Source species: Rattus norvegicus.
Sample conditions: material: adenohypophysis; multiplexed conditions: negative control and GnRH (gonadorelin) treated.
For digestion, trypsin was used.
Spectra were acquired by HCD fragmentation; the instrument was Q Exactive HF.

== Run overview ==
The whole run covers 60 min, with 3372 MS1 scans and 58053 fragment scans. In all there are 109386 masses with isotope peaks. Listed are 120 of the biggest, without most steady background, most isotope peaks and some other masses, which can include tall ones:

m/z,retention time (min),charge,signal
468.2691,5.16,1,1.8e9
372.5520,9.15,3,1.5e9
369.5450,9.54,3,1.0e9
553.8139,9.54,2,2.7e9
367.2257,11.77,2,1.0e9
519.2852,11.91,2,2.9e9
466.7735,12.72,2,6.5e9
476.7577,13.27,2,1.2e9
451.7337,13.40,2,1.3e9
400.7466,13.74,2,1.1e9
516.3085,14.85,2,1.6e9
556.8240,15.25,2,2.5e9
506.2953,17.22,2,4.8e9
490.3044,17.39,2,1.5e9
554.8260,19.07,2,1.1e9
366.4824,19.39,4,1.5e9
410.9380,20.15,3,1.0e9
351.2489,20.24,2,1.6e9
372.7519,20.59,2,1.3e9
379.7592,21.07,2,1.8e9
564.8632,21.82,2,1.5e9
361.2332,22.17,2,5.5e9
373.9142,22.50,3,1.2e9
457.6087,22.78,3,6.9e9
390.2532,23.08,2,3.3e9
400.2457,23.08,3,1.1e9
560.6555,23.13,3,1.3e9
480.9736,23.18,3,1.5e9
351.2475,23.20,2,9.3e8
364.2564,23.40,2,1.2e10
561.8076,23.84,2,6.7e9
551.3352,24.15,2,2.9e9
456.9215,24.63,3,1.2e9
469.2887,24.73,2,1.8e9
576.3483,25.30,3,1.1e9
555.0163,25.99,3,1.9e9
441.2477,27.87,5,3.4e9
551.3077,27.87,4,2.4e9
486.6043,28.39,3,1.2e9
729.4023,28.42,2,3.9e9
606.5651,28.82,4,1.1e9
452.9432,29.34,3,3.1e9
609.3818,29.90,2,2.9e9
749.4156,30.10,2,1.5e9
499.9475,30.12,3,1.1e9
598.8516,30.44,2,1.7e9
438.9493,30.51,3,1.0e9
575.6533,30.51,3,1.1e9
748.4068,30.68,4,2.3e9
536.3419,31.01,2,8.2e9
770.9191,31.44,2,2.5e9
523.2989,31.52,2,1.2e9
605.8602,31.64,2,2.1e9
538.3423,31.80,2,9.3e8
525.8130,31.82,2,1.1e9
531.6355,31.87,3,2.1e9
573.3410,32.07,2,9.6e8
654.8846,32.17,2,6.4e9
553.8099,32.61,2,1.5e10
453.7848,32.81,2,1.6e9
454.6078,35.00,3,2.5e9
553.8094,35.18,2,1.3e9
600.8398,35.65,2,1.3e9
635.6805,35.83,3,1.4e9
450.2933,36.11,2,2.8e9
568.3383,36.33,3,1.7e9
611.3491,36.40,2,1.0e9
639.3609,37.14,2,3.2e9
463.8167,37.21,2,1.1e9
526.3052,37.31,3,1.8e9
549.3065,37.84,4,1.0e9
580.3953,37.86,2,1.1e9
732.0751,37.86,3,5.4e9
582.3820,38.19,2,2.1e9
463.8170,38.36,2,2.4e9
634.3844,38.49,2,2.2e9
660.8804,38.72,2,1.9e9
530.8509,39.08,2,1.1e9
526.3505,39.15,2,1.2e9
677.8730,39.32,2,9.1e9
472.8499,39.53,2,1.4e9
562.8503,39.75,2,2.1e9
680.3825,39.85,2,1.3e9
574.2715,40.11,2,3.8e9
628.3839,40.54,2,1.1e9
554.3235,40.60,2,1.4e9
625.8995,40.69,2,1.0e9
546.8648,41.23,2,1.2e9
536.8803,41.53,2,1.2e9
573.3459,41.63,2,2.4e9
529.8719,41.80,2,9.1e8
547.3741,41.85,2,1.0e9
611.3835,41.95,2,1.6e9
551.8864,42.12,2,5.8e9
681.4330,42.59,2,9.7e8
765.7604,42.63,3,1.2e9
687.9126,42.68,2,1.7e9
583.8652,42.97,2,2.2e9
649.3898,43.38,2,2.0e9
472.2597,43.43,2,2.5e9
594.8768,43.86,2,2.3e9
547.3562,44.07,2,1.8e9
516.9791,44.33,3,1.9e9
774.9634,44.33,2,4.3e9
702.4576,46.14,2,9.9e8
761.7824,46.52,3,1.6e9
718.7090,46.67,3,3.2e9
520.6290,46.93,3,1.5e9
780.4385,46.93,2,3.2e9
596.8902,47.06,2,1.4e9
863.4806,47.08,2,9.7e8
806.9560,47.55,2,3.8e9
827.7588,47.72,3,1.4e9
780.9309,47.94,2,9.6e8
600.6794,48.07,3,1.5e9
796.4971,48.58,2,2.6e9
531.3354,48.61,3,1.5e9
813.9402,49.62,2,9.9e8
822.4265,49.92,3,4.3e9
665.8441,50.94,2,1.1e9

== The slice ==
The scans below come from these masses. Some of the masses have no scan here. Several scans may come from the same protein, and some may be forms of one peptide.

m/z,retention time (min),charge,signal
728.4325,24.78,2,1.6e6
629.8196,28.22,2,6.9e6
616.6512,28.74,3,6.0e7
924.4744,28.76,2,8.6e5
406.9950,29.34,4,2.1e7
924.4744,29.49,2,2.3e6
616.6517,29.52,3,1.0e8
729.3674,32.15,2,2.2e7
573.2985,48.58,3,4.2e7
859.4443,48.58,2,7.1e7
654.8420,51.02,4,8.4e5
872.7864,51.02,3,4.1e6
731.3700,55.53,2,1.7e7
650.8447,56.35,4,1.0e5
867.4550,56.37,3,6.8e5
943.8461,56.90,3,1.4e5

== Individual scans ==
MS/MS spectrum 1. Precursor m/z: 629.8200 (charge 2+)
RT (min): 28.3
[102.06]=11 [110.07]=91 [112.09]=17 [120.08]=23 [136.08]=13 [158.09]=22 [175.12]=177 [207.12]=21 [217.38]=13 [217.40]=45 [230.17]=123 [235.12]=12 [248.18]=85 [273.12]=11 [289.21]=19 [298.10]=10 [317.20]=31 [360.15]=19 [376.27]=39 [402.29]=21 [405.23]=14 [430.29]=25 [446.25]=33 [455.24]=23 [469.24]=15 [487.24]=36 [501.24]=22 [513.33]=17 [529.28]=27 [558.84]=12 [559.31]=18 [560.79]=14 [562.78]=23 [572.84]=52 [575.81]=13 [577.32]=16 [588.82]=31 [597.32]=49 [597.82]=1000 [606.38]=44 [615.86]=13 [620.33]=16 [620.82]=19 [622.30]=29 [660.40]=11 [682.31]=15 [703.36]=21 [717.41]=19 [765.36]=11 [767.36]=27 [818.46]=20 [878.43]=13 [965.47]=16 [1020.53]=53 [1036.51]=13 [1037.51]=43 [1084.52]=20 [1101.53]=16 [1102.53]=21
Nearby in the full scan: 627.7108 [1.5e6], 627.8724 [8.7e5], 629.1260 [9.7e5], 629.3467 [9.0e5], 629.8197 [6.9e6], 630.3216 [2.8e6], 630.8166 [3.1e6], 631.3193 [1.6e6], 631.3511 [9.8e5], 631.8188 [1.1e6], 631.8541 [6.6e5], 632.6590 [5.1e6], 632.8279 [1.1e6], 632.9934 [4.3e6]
Peptide call: (tmt)-SLM(ox)FGTSDR (0.98)
Fragment annotation: 597.82 -> precursor-CH4SO++, 175.12 -> y1, 230.17 -> cleaved tag, 1020.53 -> b8-CH4SO, 317.20 -> b1, 430.29 -> b2, 120.08 -> immonium F, 158.09 -> y1-NH3, 402.29 -> a2, 818.46 -> b6-CH4SO, 1084.52 -> b8, 289.21 -> a1, 620.82 -> precursor-H2O++, 360.15 -> y3-NH3, 717.41 -> b5-CH4SO, 559.31 -> b3-H2O, 513.33 -> b3-CH4SO, 112.09 -> immonium R-NH3, 577.32 -> b3, 682.31 -> y6, 878.43 -> y8-CH4SO, 273.12 -> y2-NH3

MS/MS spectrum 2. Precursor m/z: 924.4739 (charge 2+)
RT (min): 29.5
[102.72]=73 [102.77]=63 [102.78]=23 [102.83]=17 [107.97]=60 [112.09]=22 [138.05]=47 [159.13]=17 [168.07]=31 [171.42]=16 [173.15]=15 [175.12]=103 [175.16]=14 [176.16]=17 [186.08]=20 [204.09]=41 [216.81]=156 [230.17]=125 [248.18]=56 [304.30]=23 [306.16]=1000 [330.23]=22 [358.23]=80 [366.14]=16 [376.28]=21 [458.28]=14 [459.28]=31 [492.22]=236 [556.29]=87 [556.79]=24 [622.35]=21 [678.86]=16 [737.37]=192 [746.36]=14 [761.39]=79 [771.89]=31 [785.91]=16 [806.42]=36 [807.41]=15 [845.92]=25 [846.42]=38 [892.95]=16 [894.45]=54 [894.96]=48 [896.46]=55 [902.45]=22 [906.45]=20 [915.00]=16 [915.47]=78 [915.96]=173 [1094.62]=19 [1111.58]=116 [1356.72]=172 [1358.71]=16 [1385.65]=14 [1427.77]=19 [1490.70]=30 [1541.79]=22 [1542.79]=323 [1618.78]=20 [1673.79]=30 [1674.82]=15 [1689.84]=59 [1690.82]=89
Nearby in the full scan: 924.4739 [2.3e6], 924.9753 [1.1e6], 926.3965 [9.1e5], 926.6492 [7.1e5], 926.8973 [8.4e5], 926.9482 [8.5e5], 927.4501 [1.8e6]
Peptide call: (tmt)-QTYDK(tmt)FDAN(deam)MR (0.99)
Fragment annotation: 306.16 -> y2, 1542.79 -> b9, 492.22 -> y4, 737.37 -> b4, 915.96 -> precursor-NH3++, 1356.72 -> b7, 230.17 -> cleaved tag, 1111.58 -> y7, 175.12 -> y1, 556.29 -> y7++, 358.23 -> b1, 915.47 -> precursor-H2O++, 771.89 -> b9++, 459.28 -> b2, 1490.70 -> y10, 330.23 -> a1, 112.09 -> immonium R-NH3, 622.35 -> b3, 1427.77 -> b8, 1094.62 -> b5, 678.86 -> b7++

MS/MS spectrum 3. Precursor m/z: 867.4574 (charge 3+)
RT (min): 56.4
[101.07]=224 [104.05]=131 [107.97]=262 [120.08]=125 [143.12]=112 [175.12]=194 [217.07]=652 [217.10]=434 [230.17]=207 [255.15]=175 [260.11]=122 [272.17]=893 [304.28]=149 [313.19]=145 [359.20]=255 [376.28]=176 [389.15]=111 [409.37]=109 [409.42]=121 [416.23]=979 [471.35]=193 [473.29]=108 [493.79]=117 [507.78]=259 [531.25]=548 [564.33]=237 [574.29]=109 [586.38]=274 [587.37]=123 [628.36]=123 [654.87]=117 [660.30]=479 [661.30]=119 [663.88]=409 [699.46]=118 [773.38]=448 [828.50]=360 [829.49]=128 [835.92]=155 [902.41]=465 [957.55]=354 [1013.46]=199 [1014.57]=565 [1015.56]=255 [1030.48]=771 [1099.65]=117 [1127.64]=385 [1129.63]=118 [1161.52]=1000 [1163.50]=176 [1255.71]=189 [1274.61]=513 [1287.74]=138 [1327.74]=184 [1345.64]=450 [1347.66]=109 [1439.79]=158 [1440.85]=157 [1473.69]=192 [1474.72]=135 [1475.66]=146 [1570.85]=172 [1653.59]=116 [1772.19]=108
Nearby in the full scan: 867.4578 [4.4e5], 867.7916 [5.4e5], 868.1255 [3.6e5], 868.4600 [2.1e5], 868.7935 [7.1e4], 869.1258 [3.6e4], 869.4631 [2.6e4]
Peptide call: LK(tmt)DLEEGIQALMQELEDGSPR (0.99)
Fragment annotation: 1161.52 -> y10, 416.23 -> y4, 272.17 -> y2, 1030.48 -> y9, 1014.57 -> b7, 531.25 -> y5, 1274.61 -> y11, 660.30 -> y6, 902.41 -> y8, 1345.64 -> y12, 773.38 -> y7, 663.88 -> b10++, 1127.64 -> b8, 828.50 -> b5, 957.55 -> b6, 586.38 -> b3, 507.78 -> b7++, 359.20 -> y3, 564.33 -> b8++, 101.07 -> immonium Q, 230.17 -> cleaved tag, 1013.46 -> y9-NH3, 175.12 -> y1, 471.35 -> b2, 1473.69 -> y13, 1255.71 -> b9, 255.15 -> y2-NH3, 1570.85 -> b12, 313.19 -> internal-IQA, 104.05 -> immonium M, 628.36 -> b9++, 260.11 -> internal-MQ, 699.46 -> b4, 1099.65 -> a8, 654.87 -> b10-H2O++, 389.15 -> internal-MQE, 473.29 -> internal-K(tmt)D

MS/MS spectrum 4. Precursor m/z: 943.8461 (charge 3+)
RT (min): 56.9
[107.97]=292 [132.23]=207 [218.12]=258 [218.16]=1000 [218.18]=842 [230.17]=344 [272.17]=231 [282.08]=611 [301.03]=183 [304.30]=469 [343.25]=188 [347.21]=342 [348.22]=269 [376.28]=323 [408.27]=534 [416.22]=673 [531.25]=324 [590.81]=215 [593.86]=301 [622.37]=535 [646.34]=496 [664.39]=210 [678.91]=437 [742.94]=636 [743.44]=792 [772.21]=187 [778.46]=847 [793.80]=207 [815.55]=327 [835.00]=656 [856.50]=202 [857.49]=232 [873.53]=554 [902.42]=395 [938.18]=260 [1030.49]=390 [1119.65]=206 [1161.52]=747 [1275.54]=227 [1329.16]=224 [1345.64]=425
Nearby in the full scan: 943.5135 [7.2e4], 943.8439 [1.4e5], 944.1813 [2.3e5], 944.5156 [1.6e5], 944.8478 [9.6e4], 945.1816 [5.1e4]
Relative to scan 3, the neutral mass is about 229.17 Da heavier. Shared peaks include that scan's y2, y4, y5, y8, y9, y10 and y12. Moved by the same mass, divided by the ion's charge: scan 3's b3 to 815.55, b7++ to 622.37, b8++ to 678.91, b9++ to 742.94, b10++ to 778.46.
Peptide call: (tmt)-LK(tmt)DLEEGIQALMQELEDGSPR (0.99)
Fragment annotation: 778.46 -> b10++, 743.44 -> b9++ 13C, 1161.52 -> y10, 416.22 -> y4, 835.00 -> b11++, 742.94 -> b9++, 622.37 -> b7++, 408.27 -> b3++, 678.91 -> b8++, 1345.64 -> y12, 902.42 -> y8, 1030.49 -> y9, 230.17 -> cleaved tag, 815.55 -> b3, 531.25 -> y5, 593.86 -> b6++, 272.17 -> y2, 343.25 -> b1

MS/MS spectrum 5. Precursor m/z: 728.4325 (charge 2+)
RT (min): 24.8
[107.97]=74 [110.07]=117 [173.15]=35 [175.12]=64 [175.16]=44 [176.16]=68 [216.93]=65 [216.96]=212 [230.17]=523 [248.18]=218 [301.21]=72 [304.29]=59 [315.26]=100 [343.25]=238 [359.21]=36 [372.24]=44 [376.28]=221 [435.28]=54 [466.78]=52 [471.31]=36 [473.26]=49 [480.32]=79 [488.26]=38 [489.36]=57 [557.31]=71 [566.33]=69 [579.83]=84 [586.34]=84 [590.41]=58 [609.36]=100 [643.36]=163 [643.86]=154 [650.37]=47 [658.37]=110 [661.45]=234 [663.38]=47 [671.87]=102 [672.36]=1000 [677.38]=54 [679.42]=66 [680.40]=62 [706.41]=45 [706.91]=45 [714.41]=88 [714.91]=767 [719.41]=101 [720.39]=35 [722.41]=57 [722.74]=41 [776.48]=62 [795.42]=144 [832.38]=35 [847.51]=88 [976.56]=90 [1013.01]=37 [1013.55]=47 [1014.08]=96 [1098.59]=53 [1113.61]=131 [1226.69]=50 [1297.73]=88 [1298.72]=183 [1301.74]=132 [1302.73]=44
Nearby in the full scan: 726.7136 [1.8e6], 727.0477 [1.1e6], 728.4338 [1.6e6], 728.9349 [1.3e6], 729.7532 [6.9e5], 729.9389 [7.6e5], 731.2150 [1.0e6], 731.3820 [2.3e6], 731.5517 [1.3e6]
Peptide call: (tmt)-LHEADATLK(tmt) (0.99)
Fragment annotation: 230.17 -> cleaved tag, 343.25 -> b1, 661.45 -> y4, 376.28 -> y1, 795.42 -> b5, 1113.61 -> y8, 110.07 -> immonium H, 609.36 -> b3, 315.26 -> a1, 976.56 -> y7, 847.51 -> y6, 480.32 -> b2, 557.31 -> y8++, 680.40 -> b4, 776.48 -> y5, 590.41 -> y3, 489.36 -> y2

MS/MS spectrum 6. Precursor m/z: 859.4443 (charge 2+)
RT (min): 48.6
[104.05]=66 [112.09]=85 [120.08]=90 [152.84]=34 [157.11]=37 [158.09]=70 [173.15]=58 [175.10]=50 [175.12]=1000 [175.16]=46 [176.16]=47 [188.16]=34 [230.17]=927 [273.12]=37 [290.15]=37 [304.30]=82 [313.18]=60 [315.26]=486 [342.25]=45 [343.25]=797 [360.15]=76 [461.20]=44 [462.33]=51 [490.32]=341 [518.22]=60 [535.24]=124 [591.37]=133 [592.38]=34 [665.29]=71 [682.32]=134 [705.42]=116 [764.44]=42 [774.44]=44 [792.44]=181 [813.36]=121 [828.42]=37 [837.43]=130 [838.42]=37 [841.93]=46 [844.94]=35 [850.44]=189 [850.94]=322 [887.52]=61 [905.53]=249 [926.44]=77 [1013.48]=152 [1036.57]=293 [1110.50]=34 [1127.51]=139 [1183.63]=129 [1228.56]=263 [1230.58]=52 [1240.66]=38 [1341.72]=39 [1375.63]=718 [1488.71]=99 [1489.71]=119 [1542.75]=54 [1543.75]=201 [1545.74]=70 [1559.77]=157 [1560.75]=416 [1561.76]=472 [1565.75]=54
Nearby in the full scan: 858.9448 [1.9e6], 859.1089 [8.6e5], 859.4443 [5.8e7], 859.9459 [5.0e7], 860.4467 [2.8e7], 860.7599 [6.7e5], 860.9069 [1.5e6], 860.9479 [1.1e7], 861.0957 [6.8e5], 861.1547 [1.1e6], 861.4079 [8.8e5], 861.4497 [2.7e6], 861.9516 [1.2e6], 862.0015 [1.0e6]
Relative to scan 1, the neutral mass is about 459.25 Da heavier. Recurring here: that scan's y1 and y6. Shifted by that mass: scan 1's b3 to 1036.57 (b7 here), b8 to 1543.75 (b12 here).
Peptide call: (tmt)-IFTNSLMFGTSDR (0.99)
Fragment annotation: 175.12 -> y1, 230.17 -> cleaved tag, 343.25 -> b1, 1375.63 -> y12, 315.26 -> a1, 490.32 -> b2, 850.94 -> precursor-NH3++, 1036.57 -> b7, 1228.56 -> y11, 905.53 -> b6, 1543.75 -> b12, 850.44 -> precursor-H2O++, 792.44 -> b5, 1013.48 -> y9, 1127.51 -> y10, 682.32 -> y6, 591.37 -> b3, 1183.63 -> b8, 535.24 -> y5, 813.36 -> y7, 705.42 -> b4, 120.08 -> immonium F, 112.09 -> immonium R-NH3, 926.44 -> y8, 360.15 -> y3-NH3, 665.29 -> y6-NH3, 158.09 -> y1-NH3, 104.05 -> immonium M, 887.52 -> b6-H2O, 518.22 -> y5-NH3, 462.33 -> a2, 774.44 -> b5-H2O, 461.20 -> y4-NH3, 1341.72 -> b10, 1240.66 -> b9, 273.12 -> y2-NH3, 157.11 -> y1-H2O, 290.15 -> y2, 1110.50 -> y10-NH3

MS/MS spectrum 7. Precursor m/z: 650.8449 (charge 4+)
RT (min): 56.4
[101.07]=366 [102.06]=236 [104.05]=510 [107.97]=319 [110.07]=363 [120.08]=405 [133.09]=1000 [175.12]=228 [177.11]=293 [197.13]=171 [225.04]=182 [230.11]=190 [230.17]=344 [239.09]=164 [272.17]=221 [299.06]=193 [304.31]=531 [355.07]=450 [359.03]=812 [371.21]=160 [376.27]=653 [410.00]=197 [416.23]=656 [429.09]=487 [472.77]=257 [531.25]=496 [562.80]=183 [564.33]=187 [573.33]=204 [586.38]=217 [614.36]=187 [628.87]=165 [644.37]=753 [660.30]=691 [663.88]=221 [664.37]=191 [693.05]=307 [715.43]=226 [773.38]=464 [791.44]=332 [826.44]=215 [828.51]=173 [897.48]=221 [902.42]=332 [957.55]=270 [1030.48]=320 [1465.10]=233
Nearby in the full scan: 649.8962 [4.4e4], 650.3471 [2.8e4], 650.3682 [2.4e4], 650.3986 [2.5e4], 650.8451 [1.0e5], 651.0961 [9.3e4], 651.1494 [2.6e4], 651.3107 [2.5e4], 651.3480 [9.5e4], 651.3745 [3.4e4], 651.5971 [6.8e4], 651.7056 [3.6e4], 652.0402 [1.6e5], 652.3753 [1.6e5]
Same neutral mass as scan 3, at another charge and at about the same time. Shared peaks include scan 3's y1, y2, y4, y5, y6, y7, y8 and y9.
Peptide call: LK(tmt)DLEEGIQALMQELEDGSPR (0.99)
Fragment annotation: 660.30 -> y6, 416.23 -> y4, 104.05 -> immonium M, 531.25 -> y5, 773.38 -> y7, 101.07 -> immonium Q, 230.17 -> cleaved tag, 902.42 -> y8, 1030.48 -> y9, 957.55 -> b6, 102.06 -> immonium E, 175.12 -> y1, 272.17 -> y2, 663.88 -> b10++, 586.38 -> b3, 564.33 -> b8++, 828.51 -> b5

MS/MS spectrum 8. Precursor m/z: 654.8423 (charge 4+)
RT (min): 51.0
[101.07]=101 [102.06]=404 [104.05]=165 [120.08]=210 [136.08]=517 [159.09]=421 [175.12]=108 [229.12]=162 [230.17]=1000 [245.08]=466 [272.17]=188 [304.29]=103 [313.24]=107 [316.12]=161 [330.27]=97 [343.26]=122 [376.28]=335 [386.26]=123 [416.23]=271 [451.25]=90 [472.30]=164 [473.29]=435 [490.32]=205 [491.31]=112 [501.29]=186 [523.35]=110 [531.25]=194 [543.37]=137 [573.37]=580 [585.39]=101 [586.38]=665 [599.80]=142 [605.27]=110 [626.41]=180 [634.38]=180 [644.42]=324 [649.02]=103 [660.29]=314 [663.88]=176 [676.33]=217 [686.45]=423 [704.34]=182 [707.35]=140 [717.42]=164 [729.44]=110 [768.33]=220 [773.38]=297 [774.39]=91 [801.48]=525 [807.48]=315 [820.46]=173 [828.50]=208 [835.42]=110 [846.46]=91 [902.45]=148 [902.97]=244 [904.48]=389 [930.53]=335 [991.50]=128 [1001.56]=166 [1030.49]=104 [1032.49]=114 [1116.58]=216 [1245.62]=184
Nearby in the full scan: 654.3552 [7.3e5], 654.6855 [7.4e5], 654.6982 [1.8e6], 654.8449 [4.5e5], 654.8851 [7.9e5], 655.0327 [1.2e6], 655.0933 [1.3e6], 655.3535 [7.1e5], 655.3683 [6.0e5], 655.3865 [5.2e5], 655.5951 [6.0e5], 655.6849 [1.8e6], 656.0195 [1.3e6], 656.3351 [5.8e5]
Compared with scan 7, this peptide measures about 15.99 Da heavier. The peaks in common include scan 7's b10++, y1, y2, y4, y5, y6, y7 and y9.
Peptide call: LK(tmt)DLEEGIQALM(ox)QELEDGSPR (0.99)
Fragment annotation: 230.17 -> cleaved tag, 586.38 -> b3, 102.06 -> immonium E, 660.29 -> y6, 773.38 -> y7, 416.23 -> y4, 828.50 -> b5, 531.25 -> y5, 272.17 -> y2, 663.88 -> b10++, 104.05 -> immonium M, 175.12 -> y1, 1030.49 -> y9, 101.07 -> immonium Q

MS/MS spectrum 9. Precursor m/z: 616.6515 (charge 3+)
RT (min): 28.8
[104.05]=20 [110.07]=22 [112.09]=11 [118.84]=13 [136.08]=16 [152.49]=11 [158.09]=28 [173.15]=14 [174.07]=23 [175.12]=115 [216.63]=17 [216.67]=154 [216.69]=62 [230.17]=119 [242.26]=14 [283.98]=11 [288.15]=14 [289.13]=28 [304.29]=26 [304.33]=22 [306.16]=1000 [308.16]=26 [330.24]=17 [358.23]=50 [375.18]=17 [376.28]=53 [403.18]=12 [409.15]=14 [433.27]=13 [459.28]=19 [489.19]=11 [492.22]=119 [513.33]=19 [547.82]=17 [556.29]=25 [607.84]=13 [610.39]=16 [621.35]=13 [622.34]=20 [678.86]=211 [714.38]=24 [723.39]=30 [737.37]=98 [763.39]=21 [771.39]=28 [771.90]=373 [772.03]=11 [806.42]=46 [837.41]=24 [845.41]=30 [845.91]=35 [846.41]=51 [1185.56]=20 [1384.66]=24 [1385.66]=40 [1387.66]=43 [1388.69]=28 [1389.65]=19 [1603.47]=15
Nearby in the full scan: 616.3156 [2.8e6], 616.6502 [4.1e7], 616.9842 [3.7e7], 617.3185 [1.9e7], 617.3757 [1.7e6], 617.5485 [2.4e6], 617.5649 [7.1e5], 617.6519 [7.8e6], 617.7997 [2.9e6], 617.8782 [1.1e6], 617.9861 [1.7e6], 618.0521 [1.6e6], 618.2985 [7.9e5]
The same neutral mass as scan 2, in a different charge state. Recurring here: that scan's b3, b4, b7++, b9++, y1, y2, y4 and y7++.
Peptide call: (tmt)-QTYDK(tmt)FDAN(deam)MR (0.99)
Fragment annotation: 306.16 -> y2, 771.90 -> b9++, 678.86 -> b7++, 492.22 -> y4, 230.17 -> cleaved tag, 175.12 -> y1, 737.37 -> b4, 358.23 -> b1, 289.13 -> y2-NH3, 158.09 -> y1-NH3, 556.29 -> y7++, 714.38 -> b8++, 763.39 -> b9-NH3++, 104.05 -> immonium M, 622.34 -> b3, 459.28 -> b2, 330.24 -> a1, 547.82 -> b5++, 136.08 -> immonium Y, 288.15 -> y2-H2O, 621.35 -> b6++, 403.18 -> y3-H2O, 112.09 -> immonium R-NH3

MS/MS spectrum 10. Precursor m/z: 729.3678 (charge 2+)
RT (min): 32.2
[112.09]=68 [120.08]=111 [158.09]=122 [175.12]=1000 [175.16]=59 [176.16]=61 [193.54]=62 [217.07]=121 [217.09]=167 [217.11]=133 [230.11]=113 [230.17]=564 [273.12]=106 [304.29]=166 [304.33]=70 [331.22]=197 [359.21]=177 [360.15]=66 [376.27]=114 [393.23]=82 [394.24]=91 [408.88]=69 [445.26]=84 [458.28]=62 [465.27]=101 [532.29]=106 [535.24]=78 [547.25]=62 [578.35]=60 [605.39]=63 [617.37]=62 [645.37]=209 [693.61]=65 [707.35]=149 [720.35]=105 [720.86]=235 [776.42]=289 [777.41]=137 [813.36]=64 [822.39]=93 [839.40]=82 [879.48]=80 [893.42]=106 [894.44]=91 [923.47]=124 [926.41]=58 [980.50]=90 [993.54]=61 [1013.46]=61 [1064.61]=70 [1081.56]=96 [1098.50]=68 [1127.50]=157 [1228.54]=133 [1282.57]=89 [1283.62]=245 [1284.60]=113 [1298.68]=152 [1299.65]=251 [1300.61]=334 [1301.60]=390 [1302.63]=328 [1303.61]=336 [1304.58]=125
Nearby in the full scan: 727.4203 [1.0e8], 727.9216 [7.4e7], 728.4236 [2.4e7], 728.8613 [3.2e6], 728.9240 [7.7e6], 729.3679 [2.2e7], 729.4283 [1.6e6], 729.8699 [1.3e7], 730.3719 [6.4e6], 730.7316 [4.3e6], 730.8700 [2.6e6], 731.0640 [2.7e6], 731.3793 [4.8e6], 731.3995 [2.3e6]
Compared with scan 6, the neutral mass is about 260.15 Da lighter. Recurring here: that scan's y1, y5, y7, y9 and y10. Moved by the same mass: scan 6's b3 to 331.22 (b1 here), b4 to 445.26 (b2 here), b5 to 532.29 (b3 here), b6 to 645.37 (b4 here), b7 to 776.42 (b5 here).
Peptide call: (tmt)-TNSLMFGTSDR (0.99)
Fragment annotation: 175.12 -> y1, 230.17 -> cleaved tag, 776.42 -> b5, 1283.62 -> b10, 720.86 -> precursor-NH3++, 645.37 -> b4, 331.22 -> b1, 1127.50 -> y10, 923.47 -> b6, 158.09 -> y1-NH3, 120.08 -> immonium F, 273.12 -> y2-NH3, 532.29 -> b3, 720.35 -> precursor-H2O++, 1081.56 -> b8, 980.50 -> b7, 445.26 -> b2, 535.24 -> y5, 112.09 -> immonium R-NH3, 360.15 -> y3-NH3, 813.36 -> y7, 1013.46 -> y9

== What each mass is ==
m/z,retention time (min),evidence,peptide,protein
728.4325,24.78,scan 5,(tmt)-LHEADATLK(tmt),a variant or close relative of Golga5
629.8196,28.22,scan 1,(tmt)-SLM(ox)FGTSDR,Gh1
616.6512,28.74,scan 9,(tmt)-QTYDK(tmt)FDAN(deam)MR,Gh1
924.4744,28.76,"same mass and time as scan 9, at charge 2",(tmt)-QTYDK(tmt)FDAN(deam)MR,Gh1
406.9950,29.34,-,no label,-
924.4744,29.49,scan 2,(tmt)-QTYDK(tmt)FDAN(deam)MR,Gh1
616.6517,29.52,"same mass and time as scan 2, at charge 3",(tmt)-QTYDK(tmt)FDAN(deam)MR,Gh1
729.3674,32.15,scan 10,(tmt)-TNSLMFGTSDR,Gh1
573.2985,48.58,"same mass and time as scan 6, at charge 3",(tmt)-IFTNSLMFGTSDR,Gh1
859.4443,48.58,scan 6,(tmt)-IFTNSLMFGTSDR,Gh1
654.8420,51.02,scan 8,LK(tmt)DLEEGIQALM(ox)QELEDGSPR,Gh1
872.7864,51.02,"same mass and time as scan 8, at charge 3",LK(tmt)DLEEGIQALM(ox)QELEDGSPR,Gh1
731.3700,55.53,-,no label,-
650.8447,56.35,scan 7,LK(tmt)DLEEGIQALMQELEDGSPR,Gh1
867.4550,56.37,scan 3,LK(tmt)DLEEGIQALMQELEDGSPR,Gh1
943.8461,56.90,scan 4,(tmt)-LK(tmt)DLEEGIQALMQELEDGSPR,Gh1

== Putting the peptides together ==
- Scans 1, 2, 3, 4, 6, 7, 8, 9 and 10: 5 peptides of Somatotropin (Gh1, P01244). These scans cover residues 121-133, 138-158 and 165-175 of its 216 residues.